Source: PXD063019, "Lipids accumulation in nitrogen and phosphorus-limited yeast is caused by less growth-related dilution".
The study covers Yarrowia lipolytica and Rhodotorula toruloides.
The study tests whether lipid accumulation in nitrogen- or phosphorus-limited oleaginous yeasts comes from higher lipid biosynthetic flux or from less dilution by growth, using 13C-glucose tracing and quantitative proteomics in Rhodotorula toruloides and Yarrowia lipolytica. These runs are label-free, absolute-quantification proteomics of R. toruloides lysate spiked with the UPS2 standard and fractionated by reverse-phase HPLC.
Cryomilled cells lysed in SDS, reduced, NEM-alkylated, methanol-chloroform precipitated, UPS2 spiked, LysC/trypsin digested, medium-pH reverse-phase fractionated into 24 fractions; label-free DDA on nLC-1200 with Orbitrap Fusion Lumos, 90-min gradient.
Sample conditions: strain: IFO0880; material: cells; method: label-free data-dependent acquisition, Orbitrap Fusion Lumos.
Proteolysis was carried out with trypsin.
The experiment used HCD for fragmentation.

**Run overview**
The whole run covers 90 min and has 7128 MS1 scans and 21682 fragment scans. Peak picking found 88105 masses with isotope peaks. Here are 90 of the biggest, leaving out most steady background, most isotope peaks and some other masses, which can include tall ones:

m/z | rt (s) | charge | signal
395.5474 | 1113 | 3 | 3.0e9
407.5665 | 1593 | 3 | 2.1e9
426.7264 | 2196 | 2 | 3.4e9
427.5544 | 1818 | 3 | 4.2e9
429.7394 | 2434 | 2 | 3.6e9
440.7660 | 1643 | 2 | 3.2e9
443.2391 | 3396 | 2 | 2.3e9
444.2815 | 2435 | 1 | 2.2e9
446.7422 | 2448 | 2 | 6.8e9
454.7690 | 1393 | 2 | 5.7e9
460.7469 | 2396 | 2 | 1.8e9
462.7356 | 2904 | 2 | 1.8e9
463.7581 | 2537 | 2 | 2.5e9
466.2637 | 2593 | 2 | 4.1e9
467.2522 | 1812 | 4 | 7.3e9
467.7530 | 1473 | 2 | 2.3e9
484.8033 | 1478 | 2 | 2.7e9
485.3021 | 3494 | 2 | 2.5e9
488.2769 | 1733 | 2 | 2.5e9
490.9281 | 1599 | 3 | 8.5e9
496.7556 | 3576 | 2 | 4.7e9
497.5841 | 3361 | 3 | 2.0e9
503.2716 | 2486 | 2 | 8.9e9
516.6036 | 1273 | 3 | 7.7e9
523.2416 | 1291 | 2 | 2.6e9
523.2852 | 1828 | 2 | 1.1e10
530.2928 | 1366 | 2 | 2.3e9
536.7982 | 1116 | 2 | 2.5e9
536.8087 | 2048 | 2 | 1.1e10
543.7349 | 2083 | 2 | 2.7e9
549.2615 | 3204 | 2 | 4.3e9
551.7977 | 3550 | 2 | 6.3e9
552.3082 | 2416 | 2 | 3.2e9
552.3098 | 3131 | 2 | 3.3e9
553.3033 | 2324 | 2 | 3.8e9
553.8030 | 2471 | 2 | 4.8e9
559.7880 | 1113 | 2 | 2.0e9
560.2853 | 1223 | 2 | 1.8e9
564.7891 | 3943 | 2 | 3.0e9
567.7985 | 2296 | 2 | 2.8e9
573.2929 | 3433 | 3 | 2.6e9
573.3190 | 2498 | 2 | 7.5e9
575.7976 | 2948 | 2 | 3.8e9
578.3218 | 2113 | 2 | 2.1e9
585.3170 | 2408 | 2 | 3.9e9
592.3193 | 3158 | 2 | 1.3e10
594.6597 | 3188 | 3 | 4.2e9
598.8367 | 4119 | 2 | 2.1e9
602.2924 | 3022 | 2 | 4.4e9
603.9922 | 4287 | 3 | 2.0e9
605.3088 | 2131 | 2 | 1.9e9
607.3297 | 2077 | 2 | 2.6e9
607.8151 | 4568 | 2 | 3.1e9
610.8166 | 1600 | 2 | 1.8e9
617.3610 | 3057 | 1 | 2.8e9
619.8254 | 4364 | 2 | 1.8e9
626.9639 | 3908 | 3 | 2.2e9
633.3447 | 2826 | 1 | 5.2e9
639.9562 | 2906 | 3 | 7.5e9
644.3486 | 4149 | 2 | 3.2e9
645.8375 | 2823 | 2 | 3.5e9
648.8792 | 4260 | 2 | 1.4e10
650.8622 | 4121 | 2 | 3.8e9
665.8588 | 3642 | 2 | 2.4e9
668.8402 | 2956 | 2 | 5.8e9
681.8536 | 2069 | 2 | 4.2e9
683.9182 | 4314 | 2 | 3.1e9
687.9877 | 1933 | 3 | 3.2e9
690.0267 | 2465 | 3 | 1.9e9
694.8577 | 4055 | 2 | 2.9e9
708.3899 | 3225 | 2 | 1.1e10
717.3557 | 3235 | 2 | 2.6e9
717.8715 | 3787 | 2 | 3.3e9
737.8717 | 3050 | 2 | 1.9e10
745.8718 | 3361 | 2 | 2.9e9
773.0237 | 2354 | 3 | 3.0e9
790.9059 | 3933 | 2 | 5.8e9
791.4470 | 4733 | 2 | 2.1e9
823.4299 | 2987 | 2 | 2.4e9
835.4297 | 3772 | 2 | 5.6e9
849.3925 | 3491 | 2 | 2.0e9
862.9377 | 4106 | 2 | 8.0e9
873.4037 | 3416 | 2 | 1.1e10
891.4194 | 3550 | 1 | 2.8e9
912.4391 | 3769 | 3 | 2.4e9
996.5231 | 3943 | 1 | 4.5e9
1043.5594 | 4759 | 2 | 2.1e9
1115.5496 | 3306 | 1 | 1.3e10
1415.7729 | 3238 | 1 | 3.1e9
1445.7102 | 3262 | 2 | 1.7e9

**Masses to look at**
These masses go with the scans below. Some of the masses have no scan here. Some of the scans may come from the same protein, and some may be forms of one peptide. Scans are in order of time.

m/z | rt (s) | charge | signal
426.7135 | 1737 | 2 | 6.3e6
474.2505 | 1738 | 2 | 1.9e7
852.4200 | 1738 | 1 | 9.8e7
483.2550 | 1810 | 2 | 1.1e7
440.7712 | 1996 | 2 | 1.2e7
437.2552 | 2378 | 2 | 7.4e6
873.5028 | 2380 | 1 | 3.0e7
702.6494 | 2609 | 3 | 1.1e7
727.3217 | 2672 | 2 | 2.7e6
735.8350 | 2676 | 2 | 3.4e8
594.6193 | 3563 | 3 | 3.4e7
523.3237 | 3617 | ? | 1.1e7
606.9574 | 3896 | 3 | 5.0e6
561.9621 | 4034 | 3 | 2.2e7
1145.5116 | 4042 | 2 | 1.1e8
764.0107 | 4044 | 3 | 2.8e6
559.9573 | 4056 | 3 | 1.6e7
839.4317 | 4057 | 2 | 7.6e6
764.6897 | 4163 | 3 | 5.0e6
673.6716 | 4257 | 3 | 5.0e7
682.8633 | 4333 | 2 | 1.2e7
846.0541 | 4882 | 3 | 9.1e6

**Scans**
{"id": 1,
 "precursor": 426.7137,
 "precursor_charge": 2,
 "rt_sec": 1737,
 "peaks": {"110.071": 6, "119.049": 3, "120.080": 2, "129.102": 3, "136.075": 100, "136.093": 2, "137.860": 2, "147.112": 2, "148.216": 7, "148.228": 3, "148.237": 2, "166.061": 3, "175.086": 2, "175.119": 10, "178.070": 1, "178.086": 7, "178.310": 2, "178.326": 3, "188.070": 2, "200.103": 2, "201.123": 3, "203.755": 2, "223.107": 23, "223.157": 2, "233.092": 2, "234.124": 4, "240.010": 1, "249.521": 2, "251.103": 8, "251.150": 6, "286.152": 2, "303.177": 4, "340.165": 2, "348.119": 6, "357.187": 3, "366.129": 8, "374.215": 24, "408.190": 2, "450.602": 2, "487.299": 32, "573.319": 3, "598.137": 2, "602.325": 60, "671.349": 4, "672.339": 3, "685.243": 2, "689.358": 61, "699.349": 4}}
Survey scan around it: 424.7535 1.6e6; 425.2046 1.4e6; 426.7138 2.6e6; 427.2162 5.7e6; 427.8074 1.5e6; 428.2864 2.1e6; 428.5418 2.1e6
Proposed peptide: YSDIAQR
Conf.: 0.99
Next best: nothing close
From: Transketolase (AAT19DRAFT_15631, A0A2T0A7S1)
Fragment assignments: 175.119: y1 +R; 303.177: y2 +Q; 374.215: y3 +A; 487.299: y4 +I; 602.325: y5 +D; 689.358: y6 +S; 251.103: b2 +YS; 366.129: b3 +D; 286.152: y2-NH3; 357.187: y3-NH3; 671.349: y6-H2O; 233.092: b2-H2O; 348.119: b3-H2O; 223.107: a2; 200.103: internal AQ; 136.075: Imm-Y

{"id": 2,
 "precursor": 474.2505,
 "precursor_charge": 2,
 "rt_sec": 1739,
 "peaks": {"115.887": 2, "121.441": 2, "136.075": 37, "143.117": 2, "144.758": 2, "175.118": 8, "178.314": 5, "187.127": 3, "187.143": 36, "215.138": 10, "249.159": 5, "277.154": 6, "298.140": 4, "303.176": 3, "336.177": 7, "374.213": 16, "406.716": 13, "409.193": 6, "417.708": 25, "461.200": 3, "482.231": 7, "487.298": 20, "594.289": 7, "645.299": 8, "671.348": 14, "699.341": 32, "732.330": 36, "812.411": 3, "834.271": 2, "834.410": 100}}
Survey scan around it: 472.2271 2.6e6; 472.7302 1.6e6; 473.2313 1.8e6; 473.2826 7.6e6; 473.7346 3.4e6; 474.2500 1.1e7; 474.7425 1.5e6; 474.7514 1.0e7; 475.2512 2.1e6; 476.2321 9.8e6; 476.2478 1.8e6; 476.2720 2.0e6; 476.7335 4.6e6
Compared with scan 1, this peptide measures about 95.07 Da heavier. The two peak together, so the shorter may have broken off the longer in the ion source. The peaks in common include that scan's y1, y2, y3 and y4. Shifted by that mass: scan 1's b3 to 461.200 (b4 here).
Proposed peptide: IYSD(-h2o)IAQR
Conf.: 0.50
Next best: IYS(-h2o)DIAQR (0.40)
These differ only in where the modification sits.
From: Transketolase (AAT19DRAFT_15631, A0A2T0A7S1)
Fragment assignments (top candidate): 175.118: y1 +R; 303.176: y2 +Q; 374.213: y3 +A; 487.298: y4 +I; 671.348: y6 +SD(-h2o); 336.177: y6 2+; 834.410: y7 +Y; 417.708: y7 2+; 277.154: b2 +IY; 461.200: b4 +SD(-h2o); 409.193: y7-NH3 2+; 249.159: a2; 298.140: internal SD(-h2o)I; 136.075: Imm-Y

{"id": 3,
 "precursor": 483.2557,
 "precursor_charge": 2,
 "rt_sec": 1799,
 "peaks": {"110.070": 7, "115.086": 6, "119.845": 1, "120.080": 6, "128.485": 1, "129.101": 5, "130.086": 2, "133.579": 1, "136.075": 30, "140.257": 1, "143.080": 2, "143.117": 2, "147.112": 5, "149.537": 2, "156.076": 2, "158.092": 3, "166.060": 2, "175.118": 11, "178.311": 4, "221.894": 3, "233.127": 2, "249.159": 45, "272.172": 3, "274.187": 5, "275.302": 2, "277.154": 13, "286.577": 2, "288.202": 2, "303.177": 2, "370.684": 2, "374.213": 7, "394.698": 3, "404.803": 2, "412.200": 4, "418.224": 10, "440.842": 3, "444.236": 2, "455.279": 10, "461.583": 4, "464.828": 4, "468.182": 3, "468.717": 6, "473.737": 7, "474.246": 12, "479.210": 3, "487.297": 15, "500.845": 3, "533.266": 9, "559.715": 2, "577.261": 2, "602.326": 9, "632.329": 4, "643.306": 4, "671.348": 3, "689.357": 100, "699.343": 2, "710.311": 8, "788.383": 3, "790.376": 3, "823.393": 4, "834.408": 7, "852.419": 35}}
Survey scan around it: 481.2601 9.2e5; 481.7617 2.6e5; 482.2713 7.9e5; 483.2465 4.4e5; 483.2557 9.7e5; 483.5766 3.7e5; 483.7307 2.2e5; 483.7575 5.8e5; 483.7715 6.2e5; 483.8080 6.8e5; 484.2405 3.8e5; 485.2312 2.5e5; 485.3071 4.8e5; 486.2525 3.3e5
Compared with scan 1, this peptide measures about 113.08 Da heavier. Recurring here: that scan's y1, y2, y3, y4, y5 and y6. Moved by the same mass: scan 1's b3 to 479.210 (b4 here).
Proposed peptide: IYSDIAQR
Conf.: 0.99
Next best: nothing close
From: Transketolase (AAT19DRAFT_15631, A0A2T0A7S1)
Fragment assignments: 175.118: y1 +R; 303.177: y2 +Q; 374.213: y3 +A; 487.297: y4 +I; 602.326: y5 +D; 689.357: y6 +S; 852.419: y7 +Y; 277.154: b2 +IY; 479.210: b4 +SD; 158.092: y1-NH3; 671.348: y6-H2O; 834.408: y7-H2O; 249.159: a2; 474.246: parent-H2O 2+; 136.075: Imm-Y

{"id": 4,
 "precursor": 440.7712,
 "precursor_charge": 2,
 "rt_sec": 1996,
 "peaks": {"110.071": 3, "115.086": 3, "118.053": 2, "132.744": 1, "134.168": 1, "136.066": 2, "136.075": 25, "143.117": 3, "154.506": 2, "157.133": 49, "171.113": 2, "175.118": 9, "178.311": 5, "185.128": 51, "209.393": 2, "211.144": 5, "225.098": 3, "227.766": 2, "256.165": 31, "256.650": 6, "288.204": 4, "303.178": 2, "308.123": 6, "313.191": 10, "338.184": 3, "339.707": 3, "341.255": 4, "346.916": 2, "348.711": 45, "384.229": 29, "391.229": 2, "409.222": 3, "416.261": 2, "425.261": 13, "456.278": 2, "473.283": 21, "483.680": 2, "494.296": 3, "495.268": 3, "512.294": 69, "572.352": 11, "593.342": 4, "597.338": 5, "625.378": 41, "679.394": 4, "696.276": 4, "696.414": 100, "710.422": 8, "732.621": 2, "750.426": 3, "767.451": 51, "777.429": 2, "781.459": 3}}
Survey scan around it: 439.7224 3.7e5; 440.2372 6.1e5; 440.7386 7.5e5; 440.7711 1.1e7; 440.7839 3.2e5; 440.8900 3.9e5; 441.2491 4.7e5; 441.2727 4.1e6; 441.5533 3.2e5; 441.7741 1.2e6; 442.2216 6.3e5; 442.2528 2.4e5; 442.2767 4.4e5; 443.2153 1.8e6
Proposed peptide: LAALSHLR
Conf.: 0.99
Next best: nothing close
From: Transketolase (AAT19DRAFT_15631, A0A2T0A7S1)
Fragment assignments: 175.118: y1 +R; 288.204: y2 +L; 425.261: y3 +H; 512.294: y4 +S; 256.650: y4 2+; 625.378: y5 +L; 313.191: y5 2+; 696.414: y6 +A; 348.711: y6 2+; 767.451: y7 +A; 384.229: y7 2+; 185.128: b2 +LA; 256.165: b3 +A; 456.278: b5 +LS; 593.342: b6 +H; 495.268: y4-NH3; 679.394: y6-NH3; 339.707: y6-H2O 2+; 750.426: y7-NH3; 157.133: a2; 225.098: internal SH; 338.184: internal LSH; 409.222: internal ALSH; 110.071: Imm-H
Likely co-fragmented peptide: SGYVGLAGR, charge 2, m/z 440.24; its peaks: 303.178: y3; 308.123: b3; 416.261: y4; 473.283: y5; 572.352: y6

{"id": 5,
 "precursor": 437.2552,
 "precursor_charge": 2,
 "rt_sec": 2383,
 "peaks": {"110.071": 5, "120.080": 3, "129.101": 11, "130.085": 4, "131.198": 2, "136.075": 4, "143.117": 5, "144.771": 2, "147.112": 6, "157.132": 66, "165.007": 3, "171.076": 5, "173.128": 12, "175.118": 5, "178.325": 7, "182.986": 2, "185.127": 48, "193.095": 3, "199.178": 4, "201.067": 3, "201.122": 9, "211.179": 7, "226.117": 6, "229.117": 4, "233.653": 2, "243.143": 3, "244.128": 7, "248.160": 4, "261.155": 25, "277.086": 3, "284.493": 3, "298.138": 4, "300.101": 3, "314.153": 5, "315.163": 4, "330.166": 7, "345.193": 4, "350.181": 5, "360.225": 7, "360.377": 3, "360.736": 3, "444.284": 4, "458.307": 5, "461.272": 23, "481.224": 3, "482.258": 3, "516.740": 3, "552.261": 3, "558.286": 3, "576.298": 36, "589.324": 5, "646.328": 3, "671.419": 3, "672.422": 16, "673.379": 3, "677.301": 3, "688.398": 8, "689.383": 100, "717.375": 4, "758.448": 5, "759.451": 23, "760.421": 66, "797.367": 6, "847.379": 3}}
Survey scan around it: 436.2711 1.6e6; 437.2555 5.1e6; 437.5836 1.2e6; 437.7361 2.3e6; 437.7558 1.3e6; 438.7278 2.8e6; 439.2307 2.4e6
Proposed peptide: LALDTVNK
Conf.: 0.99
Next best: nothing close
From: Transketolase (AAT19DRAFT_15631, A0A2T0A7S1)
Fragment assignments: 147.112: y1 +K; 261.155: y2 +N; 360.225: y3 +V; 461.272: y4 +T; 576.298: y5 +D; 689.383: y6 +L; 345.193: y6 2+; 760.421: y7 +A; 185.127: b2 +LA; 129.101: y1-H2O; 130.085: y1-NH3; 243.143: y2-H2O; 244.128: y2-NH3; 558.286: y5-H2O; 157.132: a2; 173.128: internal TV-CO; 201.122: internal TV; 229.117: internal LD; 330.166: internal LDT

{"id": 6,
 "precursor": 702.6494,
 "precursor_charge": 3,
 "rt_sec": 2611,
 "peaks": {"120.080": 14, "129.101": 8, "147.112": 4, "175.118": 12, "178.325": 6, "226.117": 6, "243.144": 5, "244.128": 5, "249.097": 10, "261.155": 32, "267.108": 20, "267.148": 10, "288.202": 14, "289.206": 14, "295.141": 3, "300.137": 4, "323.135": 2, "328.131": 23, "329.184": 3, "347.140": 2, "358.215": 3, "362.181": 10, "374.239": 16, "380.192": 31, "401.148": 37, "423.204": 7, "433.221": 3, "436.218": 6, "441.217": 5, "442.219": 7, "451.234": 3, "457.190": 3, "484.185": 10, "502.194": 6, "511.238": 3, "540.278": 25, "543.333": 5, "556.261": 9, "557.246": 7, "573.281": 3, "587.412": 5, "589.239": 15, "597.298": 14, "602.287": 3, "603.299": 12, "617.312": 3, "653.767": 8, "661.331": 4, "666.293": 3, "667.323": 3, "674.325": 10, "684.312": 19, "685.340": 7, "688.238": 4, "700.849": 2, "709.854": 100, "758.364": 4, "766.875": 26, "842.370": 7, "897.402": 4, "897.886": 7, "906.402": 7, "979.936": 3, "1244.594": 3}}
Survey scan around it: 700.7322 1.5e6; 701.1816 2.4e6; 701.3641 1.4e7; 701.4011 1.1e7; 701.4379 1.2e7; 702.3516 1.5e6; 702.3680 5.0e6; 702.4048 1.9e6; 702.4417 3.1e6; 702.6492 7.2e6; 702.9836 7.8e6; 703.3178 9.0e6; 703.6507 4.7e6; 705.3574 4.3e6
Proposed peptide: FFQC(triox)NPQNPHWVNRDR
Conf.: 0.90
Next best: nothing close
From: Transketolase (AAT19DRAFT_15631, A0A2T0A7S1)
Fragment assignments: 175.118: y1 +R; 540.278: y8 2+; 597.298: y9 2+ +N; 661.331: y10 2+ +Q; 709.854: y11 2+ +P; 766.875: y12 2+ +N; 842.370: y13 2+ +C(triox); 906.402: y14 2+ +Q; 979.936: y15 2+ +F; 295.141: b2 +FF; 423.204: b3 +Q; 688.238: b5 +C(triox)N; 700.849: y11-H2O 2+; 758.364: y12-NH3 2+; 897.402: y14-H2O 2+; 897.886: y14-NH3 2+; 267.148: a2; 120.080: Imm-F

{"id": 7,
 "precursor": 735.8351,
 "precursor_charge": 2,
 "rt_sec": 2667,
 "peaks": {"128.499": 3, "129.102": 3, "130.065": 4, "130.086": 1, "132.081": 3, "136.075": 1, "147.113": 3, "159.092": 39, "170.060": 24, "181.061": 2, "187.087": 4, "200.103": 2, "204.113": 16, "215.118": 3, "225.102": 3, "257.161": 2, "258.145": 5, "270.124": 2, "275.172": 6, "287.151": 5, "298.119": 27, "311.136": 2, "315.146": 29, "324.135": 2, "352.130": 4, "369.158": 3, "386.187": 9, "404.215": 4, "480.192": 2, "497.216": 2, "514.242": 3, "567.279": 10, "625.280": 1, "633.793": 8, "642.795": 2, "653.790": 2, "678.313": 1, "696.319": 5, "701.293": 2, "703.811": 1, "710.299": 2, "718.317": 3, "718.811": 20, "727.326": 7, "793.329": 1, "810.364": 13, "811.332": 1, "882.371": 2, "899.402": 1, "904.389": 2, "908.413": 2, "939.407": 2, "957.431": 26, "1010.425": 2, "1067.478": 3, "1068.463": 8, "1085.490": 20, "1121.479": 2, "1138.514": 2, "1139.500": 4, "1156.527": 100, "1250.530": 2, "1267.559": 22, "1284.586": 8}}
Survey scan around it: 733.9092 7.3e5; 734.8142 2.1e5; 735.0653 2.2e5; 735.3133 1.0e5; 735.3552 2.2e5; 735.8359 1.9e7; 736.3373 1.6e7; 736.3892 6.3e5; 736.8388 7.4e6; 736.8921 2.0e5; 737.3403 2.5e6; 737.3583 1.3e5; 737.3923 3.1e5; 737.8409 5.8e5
Proposed peptide: WQAQFNEYEQK
Conf.: 0.99
Next best: nothing close
From: Transketolase (AAT19DRAFT_15631, A0A2T0A7S1)
Fragment assignments: 147.113: y1 +K; 275.172: y2 +Q; 404.215: y3 +E; 567.279: y4 +Y; 696.319: y5 +E; 810.364: y6 +N; 957.431: y7 +F; 1085.490: y8 +Q; 1156.527: y9 +A; 1284.586: y10 +Q; 642.795: y10 2+; 315.146: b2 +WQ; 514.242: b4 +AQ; 904.389: b7 +FNE; 129.102: y1-H2O; 130.086: y1-NH3; 257.161: y2-H2O; 258.145: y2-NH3; 678.313: y5-H2O; 793.329: y6-NH3; 1068.463: y8-NH3; 1138.514: y9-H2O; 1139.500: y9-NH3; 1267.559: y10-NH3; 633.793: y10-H2O 2+; 298.119: b2-NH3; 369.158: b3-NH3; 497.216: b4-NH3; 287.151: a2; 727.326: parent-NH3 2+; 200.103: internal QA; 136.075: Imm-Y; 159.092: Imm-W

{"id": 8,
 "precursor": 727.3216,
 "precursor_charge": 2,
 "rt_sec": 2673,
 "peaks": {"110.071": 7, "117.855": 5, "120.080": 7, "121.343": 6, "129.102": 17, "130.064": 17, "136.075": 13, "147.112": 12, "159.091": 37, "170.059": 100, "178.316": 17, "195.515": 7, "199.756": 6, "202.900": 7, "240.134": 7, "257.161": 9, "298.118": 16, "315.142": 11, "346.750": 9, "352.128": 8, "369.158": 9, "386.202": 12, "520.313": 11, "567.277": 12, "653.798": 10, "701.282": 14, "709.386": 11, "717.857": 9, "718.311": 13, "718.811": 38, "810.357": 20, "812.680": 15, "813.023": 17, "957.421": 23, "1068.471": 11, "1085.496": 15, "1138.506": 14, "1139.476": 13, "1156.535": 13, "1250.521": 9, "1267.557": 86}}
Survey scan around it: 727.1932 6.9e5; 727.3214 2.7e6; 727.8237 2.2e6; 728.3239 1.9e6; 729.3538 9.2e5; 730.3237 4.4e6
Relative to scan 7, this peptide measures about 17.03 Da lighter. Recurring here: that scan's y1, y4, y6, y7, y8 and y9. Moved by the same mass: scan 7's b2 to 298.118, y10 to 1267.557.
Proposed peptide: WQ(-nh3)AQFNEYEQK
Conf.: 0.75
Next best: nothing close
From: Transketolase (AAT19DRAFT_15631, A0A2T0A7S1), if the peptide is right
Fragment assignments: 147.112: y1 +K; 567.277: y4 +YEQ; 810.357: y6 +NE; 957.421: y7 +F; 1085.496: y8 +Q; 1156.535: y9 +A; 1267.557: y10 +Q(-nh3); 298.118: b2 +WQ(-nh3); 369.158: b3 +A; 129.102: y1-H2O; 257.161: y2-H2O; 386.202: y3-H2O; 1068.471: y8-NH3; 1138.506: y9-H2O; 1250.521: y10-NH3; 352.128: b3-NH3; 718.311: parent-H2O 2+; 718.811: parent-NH3 2+; 120.080: Imm-F; 136.075: Imm-Y; 159.091: Imm-W

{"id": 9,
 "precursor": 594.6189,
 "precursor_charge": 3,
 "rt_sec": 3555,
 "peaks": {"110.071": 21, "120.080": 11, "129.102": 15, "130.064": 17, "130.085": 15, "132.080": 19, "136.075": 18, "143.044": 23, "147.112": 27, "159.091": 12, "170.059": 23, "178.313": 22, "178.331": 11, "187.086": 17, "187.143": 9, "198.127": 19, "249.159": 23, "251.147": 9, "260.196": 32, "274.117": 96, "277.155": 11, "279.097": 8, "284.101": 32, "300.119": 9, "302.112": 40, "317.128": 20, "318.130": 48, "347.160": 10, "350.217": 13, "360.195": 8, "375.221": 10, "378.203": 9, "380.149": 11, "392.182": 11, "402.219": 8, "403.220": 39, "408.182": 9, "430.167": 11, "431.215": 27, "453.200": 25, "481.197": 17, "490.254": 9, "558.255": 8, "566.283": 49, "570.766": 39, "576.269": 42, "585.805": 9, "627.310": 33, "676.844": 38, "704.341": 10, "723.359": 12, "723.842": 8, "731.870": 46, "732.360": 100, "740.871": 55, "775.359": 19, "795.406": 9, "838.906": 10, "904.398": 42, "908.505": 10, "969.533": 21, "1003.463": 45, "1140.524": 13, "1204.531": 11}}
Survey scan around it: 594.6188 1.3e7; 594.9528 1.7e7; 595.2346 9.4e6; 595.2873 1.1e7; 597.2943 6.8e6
Proposed peptide: DWQVLHVENGNDDLK
Conf.: 0.99
Next best: nothing close
From: Transketolase (AAT19DRAFT_15631, A0A2T0A7S1)
Fragment assignments: 147.112: y1 +K; 260.196: y2 +L; 375.221: y3 +D; 490.254: y4 +D; 775.359: y7 +NGN; 904.398: y8 +E; 1003.463: y9 +V; 1140.524: y10 +H; 570.766: y10 2+; 627.310: y11 2+ +L; 676.844: y12 2+ +V; 740.871: y13 2+ +Q; 302.112: b2 +DW; 430.167: b3 +Q; 129.102: y1-H2O; 130.085: y1-NH3; 731.870: y13-H2O 2+; 732.360: y13-NH3 2+; 284.101: b2-H2O; 431.215: b7-NH3 2+; 274.117: a2; 251.147: internal LH; 350.217: internal VLH; 110.071: Imm-H; 159.091: Imm-W

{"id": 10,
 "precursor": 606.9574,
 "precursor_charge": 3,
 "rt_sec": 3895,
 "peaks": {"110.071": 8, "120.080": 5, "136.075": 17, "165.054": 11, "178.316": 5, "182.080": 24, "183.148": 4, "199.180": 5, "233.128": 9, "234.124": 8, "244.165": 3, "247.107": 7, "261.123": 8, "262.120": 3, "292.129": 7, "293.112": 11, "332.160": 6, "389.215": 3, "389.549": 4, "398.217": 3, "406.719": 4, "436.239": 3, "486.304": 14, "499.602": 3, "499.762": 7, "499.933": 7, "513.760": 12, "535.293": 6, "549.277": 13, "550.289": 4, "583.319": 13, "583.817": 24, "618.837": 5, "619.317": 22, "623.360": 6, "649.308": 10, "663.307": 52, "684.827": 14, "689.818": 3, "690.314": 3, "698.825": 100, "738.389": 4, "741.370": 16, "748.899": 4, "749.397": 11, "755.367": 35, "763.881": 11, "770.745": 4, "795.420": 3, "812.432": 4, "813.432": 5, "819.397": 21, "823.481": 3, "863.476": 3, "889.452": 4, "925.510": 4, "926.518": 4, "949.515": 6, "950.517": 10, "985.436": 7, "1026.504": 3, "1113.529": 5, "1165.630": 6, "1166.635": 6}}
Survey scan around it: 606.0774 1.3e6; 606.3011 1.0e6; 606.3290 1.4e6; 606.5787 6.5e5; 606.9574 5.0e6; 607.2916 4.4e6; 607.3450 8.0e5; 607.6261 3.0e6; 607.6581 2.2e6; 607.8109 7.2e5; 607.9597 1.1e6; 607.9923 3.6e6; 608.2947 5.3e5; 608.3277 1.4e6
Proposed peptide: DRFVLSNGHAC(nem)ALQY
Conf.: 0.99
Next best: nothing close
From: Transketolase (AAT19DRAFT_15631, A0A2T0A7S1)
Fragment assignments: 182.080: y1 +Y; 889.452: b8; 1026.504: b9 +H; 513.760: b9 2+; 549.277: b10 2+ +A; 663.307: b11 2+ +C(nem); 698.825: b12 2+ +A; 755.367: b13 2+ +L; 819.397: b14 2+ +Q; 292.129: y2-H2O; 293.112: y2-NH3; 689.818: b12-H2O 2+; 690.314: b12-NH3 2+; 110.071: Imm-H; 120.080: Imm-F; 136.075: Imm-Y

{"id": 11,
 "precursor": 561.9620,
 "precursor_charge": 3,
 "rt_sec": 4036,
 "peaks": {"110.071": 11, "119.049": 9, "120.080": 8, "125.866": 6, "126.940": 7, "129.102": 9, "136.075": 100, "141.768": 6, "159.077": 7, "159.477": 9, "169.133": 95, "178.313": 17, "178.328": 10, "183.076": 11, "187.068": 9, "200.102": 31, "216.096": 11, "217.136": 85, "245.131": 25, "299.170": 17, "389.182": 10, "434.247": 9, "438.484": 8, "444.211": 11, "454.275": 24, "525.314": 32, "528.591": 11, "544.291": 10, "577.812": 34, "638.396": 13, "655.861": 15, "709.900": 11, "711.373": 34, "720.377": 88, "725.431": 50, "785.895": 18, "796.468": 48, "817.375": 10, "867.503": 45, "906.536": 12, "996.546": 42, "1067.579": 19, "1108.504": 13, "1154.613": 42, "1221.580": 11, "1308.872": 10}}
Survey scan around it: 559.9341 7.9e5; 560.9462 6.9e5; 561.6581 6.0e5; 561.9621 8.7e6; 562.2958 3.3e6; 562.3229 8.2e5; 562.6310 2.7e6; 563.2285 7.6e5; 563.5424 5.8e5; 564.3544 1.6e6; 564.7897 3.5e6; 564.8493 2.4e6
Proposed peptide: LMEGVSAEAASLAGHLK
Conf.: 0.99
Next best: nothing close
From: Transketolase (AAT19DRAFT_15631, A0A2T0A7S1)
Fragment assignments: 454.275: y4; 525.314: y5 +A; 638.396: y6 +L; 725.431: y7 +S; 796.468: y8 +A; 867.503: y9 +A; 996.546: y10 +E; 1067.579: y11 +A; 1154.613: y12 +S; 577.812: y12 2+; 655.861: y14 2+ +GV; 720.377: y15 2+ +E; 785.895: y16 2+ +M; 245.131: b2 +LM; 817.375: b8; 129.102: y1-H2O; 711.373: y15-H2O 2+; 217.136: a2; 159.077: internal SA; 110.071: Imm-H

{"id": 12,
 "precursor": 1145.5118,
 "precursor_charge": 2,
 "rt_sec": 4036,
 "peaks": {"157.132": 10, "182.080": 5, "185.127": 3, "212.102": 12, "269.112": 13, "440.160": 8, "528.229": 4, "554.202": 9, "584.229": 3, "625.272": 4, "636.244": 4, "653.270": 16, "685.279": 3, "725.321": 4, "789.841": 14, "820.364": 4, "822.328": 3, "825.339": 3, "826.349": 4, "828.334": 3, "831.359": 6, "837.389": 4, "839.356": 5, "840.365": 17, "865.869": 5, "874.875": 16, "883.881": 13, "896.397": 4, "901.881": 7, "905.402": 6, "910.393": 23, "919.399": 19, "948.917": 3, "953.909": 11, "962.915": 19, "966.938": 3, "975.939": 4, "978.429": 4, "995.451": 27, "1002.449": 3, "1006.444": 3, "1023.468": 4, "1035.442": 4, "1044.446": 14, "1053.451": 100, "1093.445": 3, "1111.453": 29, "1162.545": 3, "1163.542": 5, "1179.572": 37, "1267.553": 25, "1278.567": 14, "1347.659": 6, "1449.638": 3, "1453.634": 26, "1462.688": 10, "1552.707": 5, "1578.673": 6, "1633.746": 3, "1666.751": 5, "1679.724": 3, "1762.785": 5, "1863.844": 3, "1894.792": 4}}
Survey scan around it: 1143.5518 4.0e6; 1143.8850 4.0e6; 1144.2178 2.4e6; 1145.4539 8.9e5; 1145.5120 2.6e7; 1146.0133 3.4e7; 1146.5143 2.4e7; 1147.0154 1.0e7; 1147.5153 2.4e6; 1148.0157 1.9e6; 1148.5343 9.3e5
Proposed peptide: ALPNC(nem)NVWRPADGNETSASY
Conf.: 0.99
Next best: nothing close
From: Transketolase (AAT19DRAFT_15631, A0A2T0A7S1)
Fragment assignments: 182.080: y1 +Y; 269.112: y2 +S; 528.229: y5 +TSA; 828.334: y8 +GNE; 1111.453: y11 +PAD; 1267.553: y12 +R; 1453.634: y13 +W; 1552.707: y14 +V; 1666.751: y15 +N; 1894.792: y16 +C(nem); 1053.451: y18 2+ +PN; 185.127: b2 +AL; 837.389: b7; 1023.468: b8 +W; 1179.572: b9 +R; 1347.659: b11 +PA; 1462.688: b12 +D; 1633.746: b14 +GN; 1762.785: b15 +E; 1863.844: b16 +T; 975.939: b17 2+ +S; 1093.445: y11-H2O; 625.272: y12-H2O 2+; 1044.446: y18-H2O 2+; 820.364: b7-NH3; 1006.444: b8-NH3; 1162.545: b9-NH3; 966.938: b17-H2O 2+; 1002.449: b18-H2O 2+; 157.132: a2; 212.102: internal PN; 440.160: internal PNC(nem); 554.202: internal PNC(nem)N; 584.229: internal PADGNE; 653.270: internal PNC(nem)NV

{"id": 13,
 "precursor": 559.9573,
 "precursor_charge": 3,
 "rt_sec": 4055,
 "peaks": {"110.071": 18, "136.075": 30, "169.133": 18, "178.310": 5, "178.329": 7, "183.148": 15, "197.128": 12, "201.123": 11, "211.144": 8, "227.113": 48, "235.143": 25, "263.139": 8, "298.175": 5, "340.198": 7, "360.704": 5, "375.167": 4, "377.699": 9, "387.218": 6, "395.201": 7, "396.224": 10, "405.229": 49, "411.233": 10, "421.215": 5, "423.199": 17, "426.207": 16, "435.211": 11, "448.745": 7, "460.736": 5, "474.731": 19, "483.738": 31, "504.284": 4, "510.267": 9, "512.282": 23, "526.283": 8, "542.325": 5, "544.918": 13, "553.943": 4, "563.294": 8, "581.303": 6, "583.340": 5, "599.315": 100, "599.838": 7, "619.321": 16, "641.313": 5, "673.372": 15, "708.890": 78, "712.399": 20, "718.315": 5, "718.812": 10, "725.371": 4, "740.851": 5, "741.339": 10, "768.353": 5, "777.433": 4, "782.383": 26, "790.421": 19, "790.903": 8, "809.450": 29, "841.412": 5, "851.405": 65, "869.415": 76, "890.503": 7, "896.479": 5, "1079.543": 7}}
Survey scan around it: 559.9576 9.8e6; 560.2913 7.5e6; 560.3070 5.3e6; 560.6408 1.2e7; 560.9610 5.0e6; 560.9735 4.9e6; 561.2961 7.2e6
Proposed peptide: DLGHPVYSPLSTAIHA
Conf.: 0.99
Next best: nothing close
From: Transketolase (AAT19DRAFT_15631, A0A2T0A7S1)
Fragment assignments: 227.113: y2 +HA; 340.198: y3 +I; 411.233: y4 +A; 512.282: y5 +T; 599.315: y6 +S; 712.399: y7 +L; 809.450: y8 +P; 405.229: y8 2+; 896.479: y9 +S; 448.745: y9 2+; 725.371: y14 2+; 423.199: b4; 619.321: b6 +PV; 782.383: b7 +Y; 869.415: b8 +S; 435.211: b8 2+; 483.738: b9 2+ +P; 1079.543: b10 +L; 581.303: y6-H2O; 396.224: y8-H2O 2+; 851.405: b8-H2O; 426.207: b8-H2O 2+; 474.731: b9-H2O 2+; 201.123: a2; 395.201: a4; 169.133: internal PV-CO; 183.148: internal PL-CO; 197.128: internal PV; 211.144: internal PL; 235.143: internal VY-CO; 263.139: internal VY; 298.175: internal SPL; 110.071: Imm-H; 136.075: Imm-Y

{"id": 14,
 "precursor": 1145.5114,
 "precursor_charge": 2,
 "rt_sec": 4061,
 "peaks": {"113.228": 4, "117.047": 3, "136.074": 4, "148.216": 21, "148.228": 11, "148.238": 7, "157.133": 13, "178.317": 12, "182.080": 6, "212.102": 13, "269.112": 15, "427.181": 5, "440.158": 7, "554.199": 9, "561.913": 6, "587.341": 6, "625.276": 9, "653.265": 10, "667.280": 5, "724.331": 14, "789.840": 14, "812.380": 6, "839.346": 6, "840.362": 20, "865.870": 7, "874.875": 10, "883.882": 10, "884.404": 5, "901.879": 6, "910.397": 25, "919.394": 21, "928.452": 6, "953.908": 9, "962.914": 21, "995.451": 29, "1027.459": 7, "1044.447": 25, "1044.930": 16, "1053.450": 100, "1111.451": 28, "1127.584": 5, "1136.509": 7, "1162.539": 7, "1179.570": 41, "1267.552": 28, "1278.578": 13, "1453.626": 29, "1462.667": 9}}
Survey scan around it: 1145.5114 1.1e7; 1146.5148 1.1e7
The same precursor as scan 12 and at about the same time. Recurring here: scan 12's b9, y1, y2, y11, y12, y13 and y18 2+.
Proposed peptide: ALPNC(nem)NVWRPADGNETSASY
Conf.: 0.90
Next best: nothing close
From: Transketolase (AAT19DRAFT_15631, A0A2T0A7S1)
Fragment assignments: 182.080: y1 +Y; 269.112: y2 +S; 427.181: y4 +SA; 1111.451: y11; 1267.552: y12 +R; 1453.626: y13 +W; 1053.450: y18 2+; 1179.570: b9; 625.276: y12-H2O 2+; 1044.447: y18-H2O 2+; 1044.930: y18-NH3 2+; 1162.539: b9-NH3; 157.133: a2; 1136.509: parent-H2O 2+; 212.102: internal PN; 440.158: internal PNC(nem); 554.199: internal PNC(nem)N; 653.265: internal PNC(nem)NV; 839.346: internal PNC(nem)NVW; 136.074: Imm-Y

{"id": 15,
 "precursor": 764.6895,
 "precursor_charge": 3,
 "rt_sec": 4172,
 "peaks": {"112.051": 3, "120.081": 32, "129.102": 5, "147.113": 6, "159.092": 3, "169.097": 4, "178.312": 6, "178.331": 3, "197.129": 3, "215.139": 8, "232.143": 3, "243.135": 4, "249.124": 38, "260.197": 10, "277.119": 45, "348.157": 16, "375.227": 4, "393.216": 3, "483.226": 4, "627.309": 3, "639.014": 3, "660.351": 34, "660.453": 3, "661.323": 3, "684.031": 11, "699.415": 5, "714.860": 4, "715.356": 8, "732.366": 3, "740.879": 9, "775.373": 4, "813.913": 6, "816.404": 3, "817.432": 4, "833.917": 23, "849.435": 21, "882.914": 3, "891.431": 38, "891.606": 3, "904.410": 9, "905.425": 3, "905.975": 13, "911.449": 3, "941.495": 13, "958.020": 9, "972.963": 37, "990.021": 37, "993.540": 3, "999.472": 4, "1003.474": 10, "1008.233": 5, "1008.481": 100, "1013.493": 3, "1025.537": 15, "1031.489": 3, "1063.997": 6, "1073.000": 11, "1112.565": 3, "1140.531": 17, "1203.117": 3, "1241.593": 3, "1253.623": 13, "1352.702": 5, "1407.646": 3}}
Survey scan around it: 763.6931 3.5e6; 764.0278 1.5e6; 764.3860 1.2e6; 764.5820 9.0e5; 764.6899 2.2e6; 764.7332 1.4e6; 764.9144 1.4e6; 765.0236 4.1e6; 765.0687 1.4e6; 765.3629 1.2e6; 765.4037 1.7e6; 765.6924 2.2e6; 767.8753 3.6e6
Compared with scan 9, the neutral mass is about 510.21 Da heavier. The peaks in common include scan 9's y2, y3, y7, y8, y9, y10, y11 2+ and y13 2+.
Proposed peptide: FEAYDWQVLHVENGNDDLK
Conf.: 0.99
Next best: nothing close
From: Transketolase (AAT19DRAFT_15631, A0A2T0A7S1)
Fragment assignments: 147.113: y1 +K; 260.197: y2 +L; 375.227: y3 +D; 661.323: y6 +GND; 775.373: y7 +N; 904.410: y8 +E; 1003.474: y9 +V; 1140.531: y10 +H; 1253.623: y11 +L; 627.309: y11 2+; 1352.702: y12 +V; 740.879: y13 2+ +Q; 833.917: y14 2+ +W; 891.431: y15 2+ +D; 972.963: y16 2+ +Y; 1008.481: y17 2+ +A; 1073.000: y18 2+ +E; 277.119: b2 +FE; 348.157: b3 +A; 129.102: y1-H2O; 732.366: y13-NH3 2+; 882.914: y15-NH3 2+; 999.472: y17-H2O 2+; 1063.997: y18-H2O 2+; 249.124: a2; 120.081: Imm-F; 159.092: Imm-W

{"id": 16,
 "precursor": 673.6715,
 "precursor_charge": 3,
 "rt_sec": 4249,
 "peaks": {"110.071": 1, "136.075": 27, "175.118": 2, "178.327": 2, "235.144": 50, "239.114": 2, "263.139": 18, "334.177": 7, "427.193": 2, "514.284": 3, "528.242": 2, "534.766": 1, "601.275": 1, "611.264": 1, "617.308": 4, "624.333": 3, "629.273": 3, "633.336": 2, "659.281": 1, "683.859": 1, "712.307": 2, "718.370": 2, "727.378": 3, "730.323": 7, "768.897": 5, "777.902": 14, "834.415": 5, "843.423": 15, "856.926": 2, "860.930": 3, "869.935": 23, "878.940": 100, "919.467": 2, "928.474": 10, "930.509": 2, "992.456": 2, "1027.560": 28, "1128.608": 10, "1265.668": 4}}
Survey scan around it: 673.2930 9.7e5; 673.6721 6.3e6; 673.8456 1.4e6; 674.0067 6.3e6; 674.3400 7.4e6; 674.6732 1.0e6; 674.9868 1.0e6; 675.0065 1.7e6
Proposed peptide: YVAMTSTHTPSILC(nem)LTR
Conf.: 0.99
Next best: nothing close
From: Transketolase (AAT19DRAFT_15631, A0A2T0A7S1)
Fragment assignments: 175.118: y1 +R; 617.308: y4 +C(nem)LT; 930.509: y7 +SIL; 1027.560: y8 +P; 514.284: y8 2+; 1128.608: y9 +T; 1265.668: y10 +H; 633.336: y10 2+; 683.859: y11 2+ +T; 727.378: y12 2+ +S; 777.902: y13 2+ +T; 843.423: y14 2+ +M; 878.940: y15 2+ +A; 928.474: y16 2+ +V; 263.139: b2 +YV; 334.177: b3 +A; 992.456: b9; 624.333: y10-H2O 2+; 718.370: y12-H2O 2+; 768.897: y13-H2O 2+; 834.415: y14-H2O 2+; 869.935: y15-H2O 2+; 919.467: y16-H2O 2+; 235.144: a2; 239.114: internal TH; 427.193: internal TSTH; 110.071: Imm-H; 136.075: Imm-Y

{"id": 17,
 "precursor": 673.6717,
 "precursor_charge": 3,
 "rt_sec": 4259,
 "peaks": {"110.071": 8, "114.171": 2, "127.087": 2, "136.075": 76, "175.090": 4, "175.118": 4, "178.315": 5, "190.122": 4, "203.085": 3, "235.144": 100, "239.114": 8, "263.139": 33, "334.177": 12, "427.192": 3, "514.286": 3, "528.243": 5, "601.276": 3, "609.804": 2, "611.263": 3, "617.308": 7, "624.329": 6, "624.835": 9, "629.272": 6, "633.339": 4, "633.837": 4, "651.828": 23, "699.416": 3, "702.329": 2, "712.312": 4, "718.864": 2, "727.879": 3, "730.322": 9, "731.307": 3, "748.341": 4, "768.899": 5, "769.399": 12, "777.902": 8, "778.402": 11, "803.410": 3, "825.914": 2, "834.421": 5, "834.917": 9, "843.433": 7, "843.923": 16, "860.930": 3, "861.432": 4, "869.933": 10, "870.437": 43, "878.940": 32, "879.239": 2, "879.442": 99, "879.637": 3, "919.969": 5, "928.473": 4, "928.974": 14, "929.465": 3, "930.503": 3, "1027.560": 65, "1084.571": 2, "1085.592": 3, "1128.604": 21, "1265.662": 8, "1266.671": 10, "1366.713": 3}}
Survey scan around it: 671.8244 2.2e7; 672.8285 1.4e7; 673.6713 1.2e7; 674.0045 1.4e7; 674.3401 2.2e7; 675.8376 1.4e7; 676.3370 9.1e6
The same precursor as scan 16 and at about the same time. Recurring here: that scan's y8, y8 2+, y9, y10, y10 2+, y13 2+, y15 2+ and y16 2+.
Proposed peptide: YVAMTSTHTPSILC(nem)LTR
Conf.: 0.99
Next best: nothing close
From: Transketolase (AAT19DRAFT_15631, A0A2T0A7S1)
Fragment assignments: 175.118: y1 +R; 617.308: y4 +C(nem)LT; 930.503: y7 +SIL; 1027.560: y8 +P; 514.286: y8 2+; 1128.604: y9 +T; 1265.662: y10 +H; 633.339: y10 2+; 1366.713: y11 +T; 777.902: y13 2+ +TS; 878.940: y15 2+ +AM; 928.473: y16 2+ +V; 263.139: b2 +YV; 334.177: b3 +A; 624.329: y10-H2O 2+; 718.864: y12-NH3 2+; 768.899: y13-H2O 2+; 834.421: y14-H2O 2+; 834.917: y14-NH3 2+; 869.933: y15-H2O 2+; 870.437: y15-NH3 2+; 919.969: y16-NH3 2+; 235.144: a2; 175.090: internal AM-CO; 203.085: internal AM; 239.114: internal TH; 427.192: internal TSTH; 110.071: Imm-H; 136.075: Imm-Y; 633.837: y10 2+ isotope; 778.402: y13 2+ isotope; 1266.671: y10 isotope

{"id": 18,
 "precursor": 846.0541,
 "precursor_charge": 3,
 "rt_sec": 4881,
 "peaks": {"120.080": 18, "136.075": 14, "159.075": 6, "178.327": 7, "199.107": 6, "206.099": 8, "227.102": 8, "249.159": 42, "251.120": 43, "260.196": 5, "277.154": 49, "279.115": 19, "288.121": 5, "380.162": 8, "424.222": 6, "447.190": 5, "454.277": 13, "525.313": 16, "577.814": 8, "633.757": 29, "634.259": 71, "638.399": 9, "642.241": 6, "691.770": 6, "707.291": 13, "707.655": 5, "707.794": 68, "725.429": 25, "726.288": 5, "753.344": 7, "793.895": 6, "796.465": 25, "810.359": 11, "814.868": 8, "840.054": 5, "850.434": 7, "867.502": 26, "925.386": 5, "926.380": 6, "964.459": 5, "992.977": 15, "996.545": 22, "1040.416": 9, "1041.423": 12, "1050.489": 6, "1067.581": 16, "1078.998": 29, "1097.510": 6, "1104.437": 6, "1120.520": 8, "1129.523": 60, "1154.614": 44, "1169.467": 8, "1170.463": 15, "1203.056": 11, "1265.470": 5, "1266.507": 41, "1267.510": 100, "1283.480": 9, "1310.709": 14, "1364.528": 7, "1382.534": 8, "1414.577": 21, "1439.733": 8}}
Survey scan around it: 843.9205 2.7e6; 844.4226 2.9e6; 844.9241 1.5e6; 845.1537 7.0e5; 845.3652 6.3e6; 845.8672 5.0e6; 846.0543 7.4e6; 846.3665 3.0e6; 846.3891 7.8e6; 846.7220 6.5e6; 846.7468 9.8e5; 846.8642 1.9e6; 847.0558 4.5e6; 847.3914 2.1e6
Compared with scan 11, this peptide measures about 852.28 Da heavier. Recurring here: that scan's y6, y7, y8, y9, y10, y11, y12 and y12 2+.
Proposed peptide: MFTGDGC(nem)LM(ox)EGVSAEAASLAGHLK
Conf.: 0.99
Next best: nothing close
From: Transketolase (AAT19DRAFT_15631, A0A2T0A7S1)
Fragment assignments: 260.196: y2 +LK; 454.277: y4 +GH; 525.313: y5 +A; 638.399: y6 +L; 725.429: y7 +S; 796.465: y8 +A; 867.502: y9 +A; 996.545: y10 +E; 1067.581: y11 +A; 1154.614: y12 +S; 577.814: y12 2+; 1310.709: y14 +GV; 1439.733: y15 +E; 793.895: y16 2+ +M(ox); 850.434: y17 2+ +L; 964.459: y18 2+ +C(nem); 992.977: y19 2+ +G; 1050.489: y20 2+ +D; 1078.998: y21 2+ +G; 1129.523: y22 2+ +T; 1203.056: y23 2+ +F; 279.115: b2 +MF; 380.162: b3 +T; 1283.480: b11; 1382.534: b12 +V; 1120.520: y22-H2O 2+; 1265.470: b11-H2O; 1364.528: b12-H2O; 251.120: a2; 840.054: parent-H2O 3+; 159.075: internal TG; 288.121: internal SAE; 447.190: internal LM(ox)EG; 120.080: Imm-F

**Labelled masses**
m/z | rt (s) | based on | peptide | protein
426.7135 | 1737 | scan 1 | YSDIAQR | Transketolase (A0A2T0A7S1)
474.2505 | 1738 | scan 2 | IYSD(-h2o)IAQR (site uncertain) | Transketolase (A0A2T0A7S1)
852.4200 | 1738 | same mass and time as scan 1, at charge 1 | YSDIAQR | Transketolase (A0A2T0A7S1)
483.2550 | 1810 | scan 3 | IYSDIAQR | Transketolase (A0A2T0A7S1)
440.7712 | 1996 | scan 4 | LAALSHLR | Transketolase (A0A2T0A7S1)
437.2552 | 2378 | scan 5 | LALDTVNK | Transketolase (A0A2T0A7S1)
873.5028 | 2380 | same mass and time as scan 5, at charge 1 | LALDTVNK | Transketolase (A0A2T0A7S1)
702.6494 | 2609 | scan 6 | FFQC(triox)NPQNPHWVNRDR | Transketolase (A0A2T0A7S1)
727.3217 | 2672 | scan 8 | WQ(-nh3)AQFNEYEQK (uncertain) | Transketolase (A0A2T0A7S1), if the peptide is right
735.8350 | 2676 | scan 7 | WQAQFNEYEQK | Transketolase (A0A2T0A7S1)
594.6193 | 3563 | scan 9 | DWQVLHVENGNDDLK | Transketolase (A0A2T0A7S1)
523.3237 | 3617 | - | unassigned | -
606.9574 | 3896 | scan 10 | DRFVLSNGHAC(nem)ALQY | Transketolase (A0A2T0A7S1)
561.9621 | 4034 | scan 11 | LMEGVSAEAASLAGHLK | Transketolase (A0A2T0A7S1)
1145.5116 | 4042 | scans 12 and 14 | ALPNC(nem)NVWRPADGNETSASY | Transketolase (A0A2T0A7S1)
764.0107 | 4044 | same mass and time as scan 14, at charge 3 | ALPNC(nem)NVWRPADGNETSASY | Transketolase (A0A2T0A7S1)
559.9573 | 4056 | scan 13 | DLGHPVYSPLSTAIHA | Transketolase (A0A2T0A7S1)
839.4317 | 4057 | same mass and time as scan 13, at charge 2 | DLGHPVYSPLSTAIHA | Transketolase (A0A2T0A7S1)
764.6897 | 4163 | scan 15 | FEAYDWQVLHVENGNDDLK | Transketolase (A0A2T0A7S1)
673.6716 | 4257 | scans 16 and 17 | YVAMTSTHTPSILC(nem)LTR | Transketolase (A0A2T0A7S1)
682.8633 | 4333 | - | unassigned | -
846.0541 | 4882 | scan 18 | MFTGDGC(nem)LM(ox)EGVSAEAASLAGHLK | Transketolase (A0A2T0A7S1)

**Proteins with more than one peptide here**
- Scans 1, 2, 3, 4, 5, 6, 7, 9, 10, 11, 12, 13, 14, 15, 16, 17 and 18: 14 peptides of Transketolase (AAT19DRAFT_15631, A0A2T0A7S1). These scans cover residues 19-26, 49-77, 156-179, 210-228, 299-306, 314-324, 458-465, 495-531 and 672-687 of its 687 residues. Scan 8 may belong here too.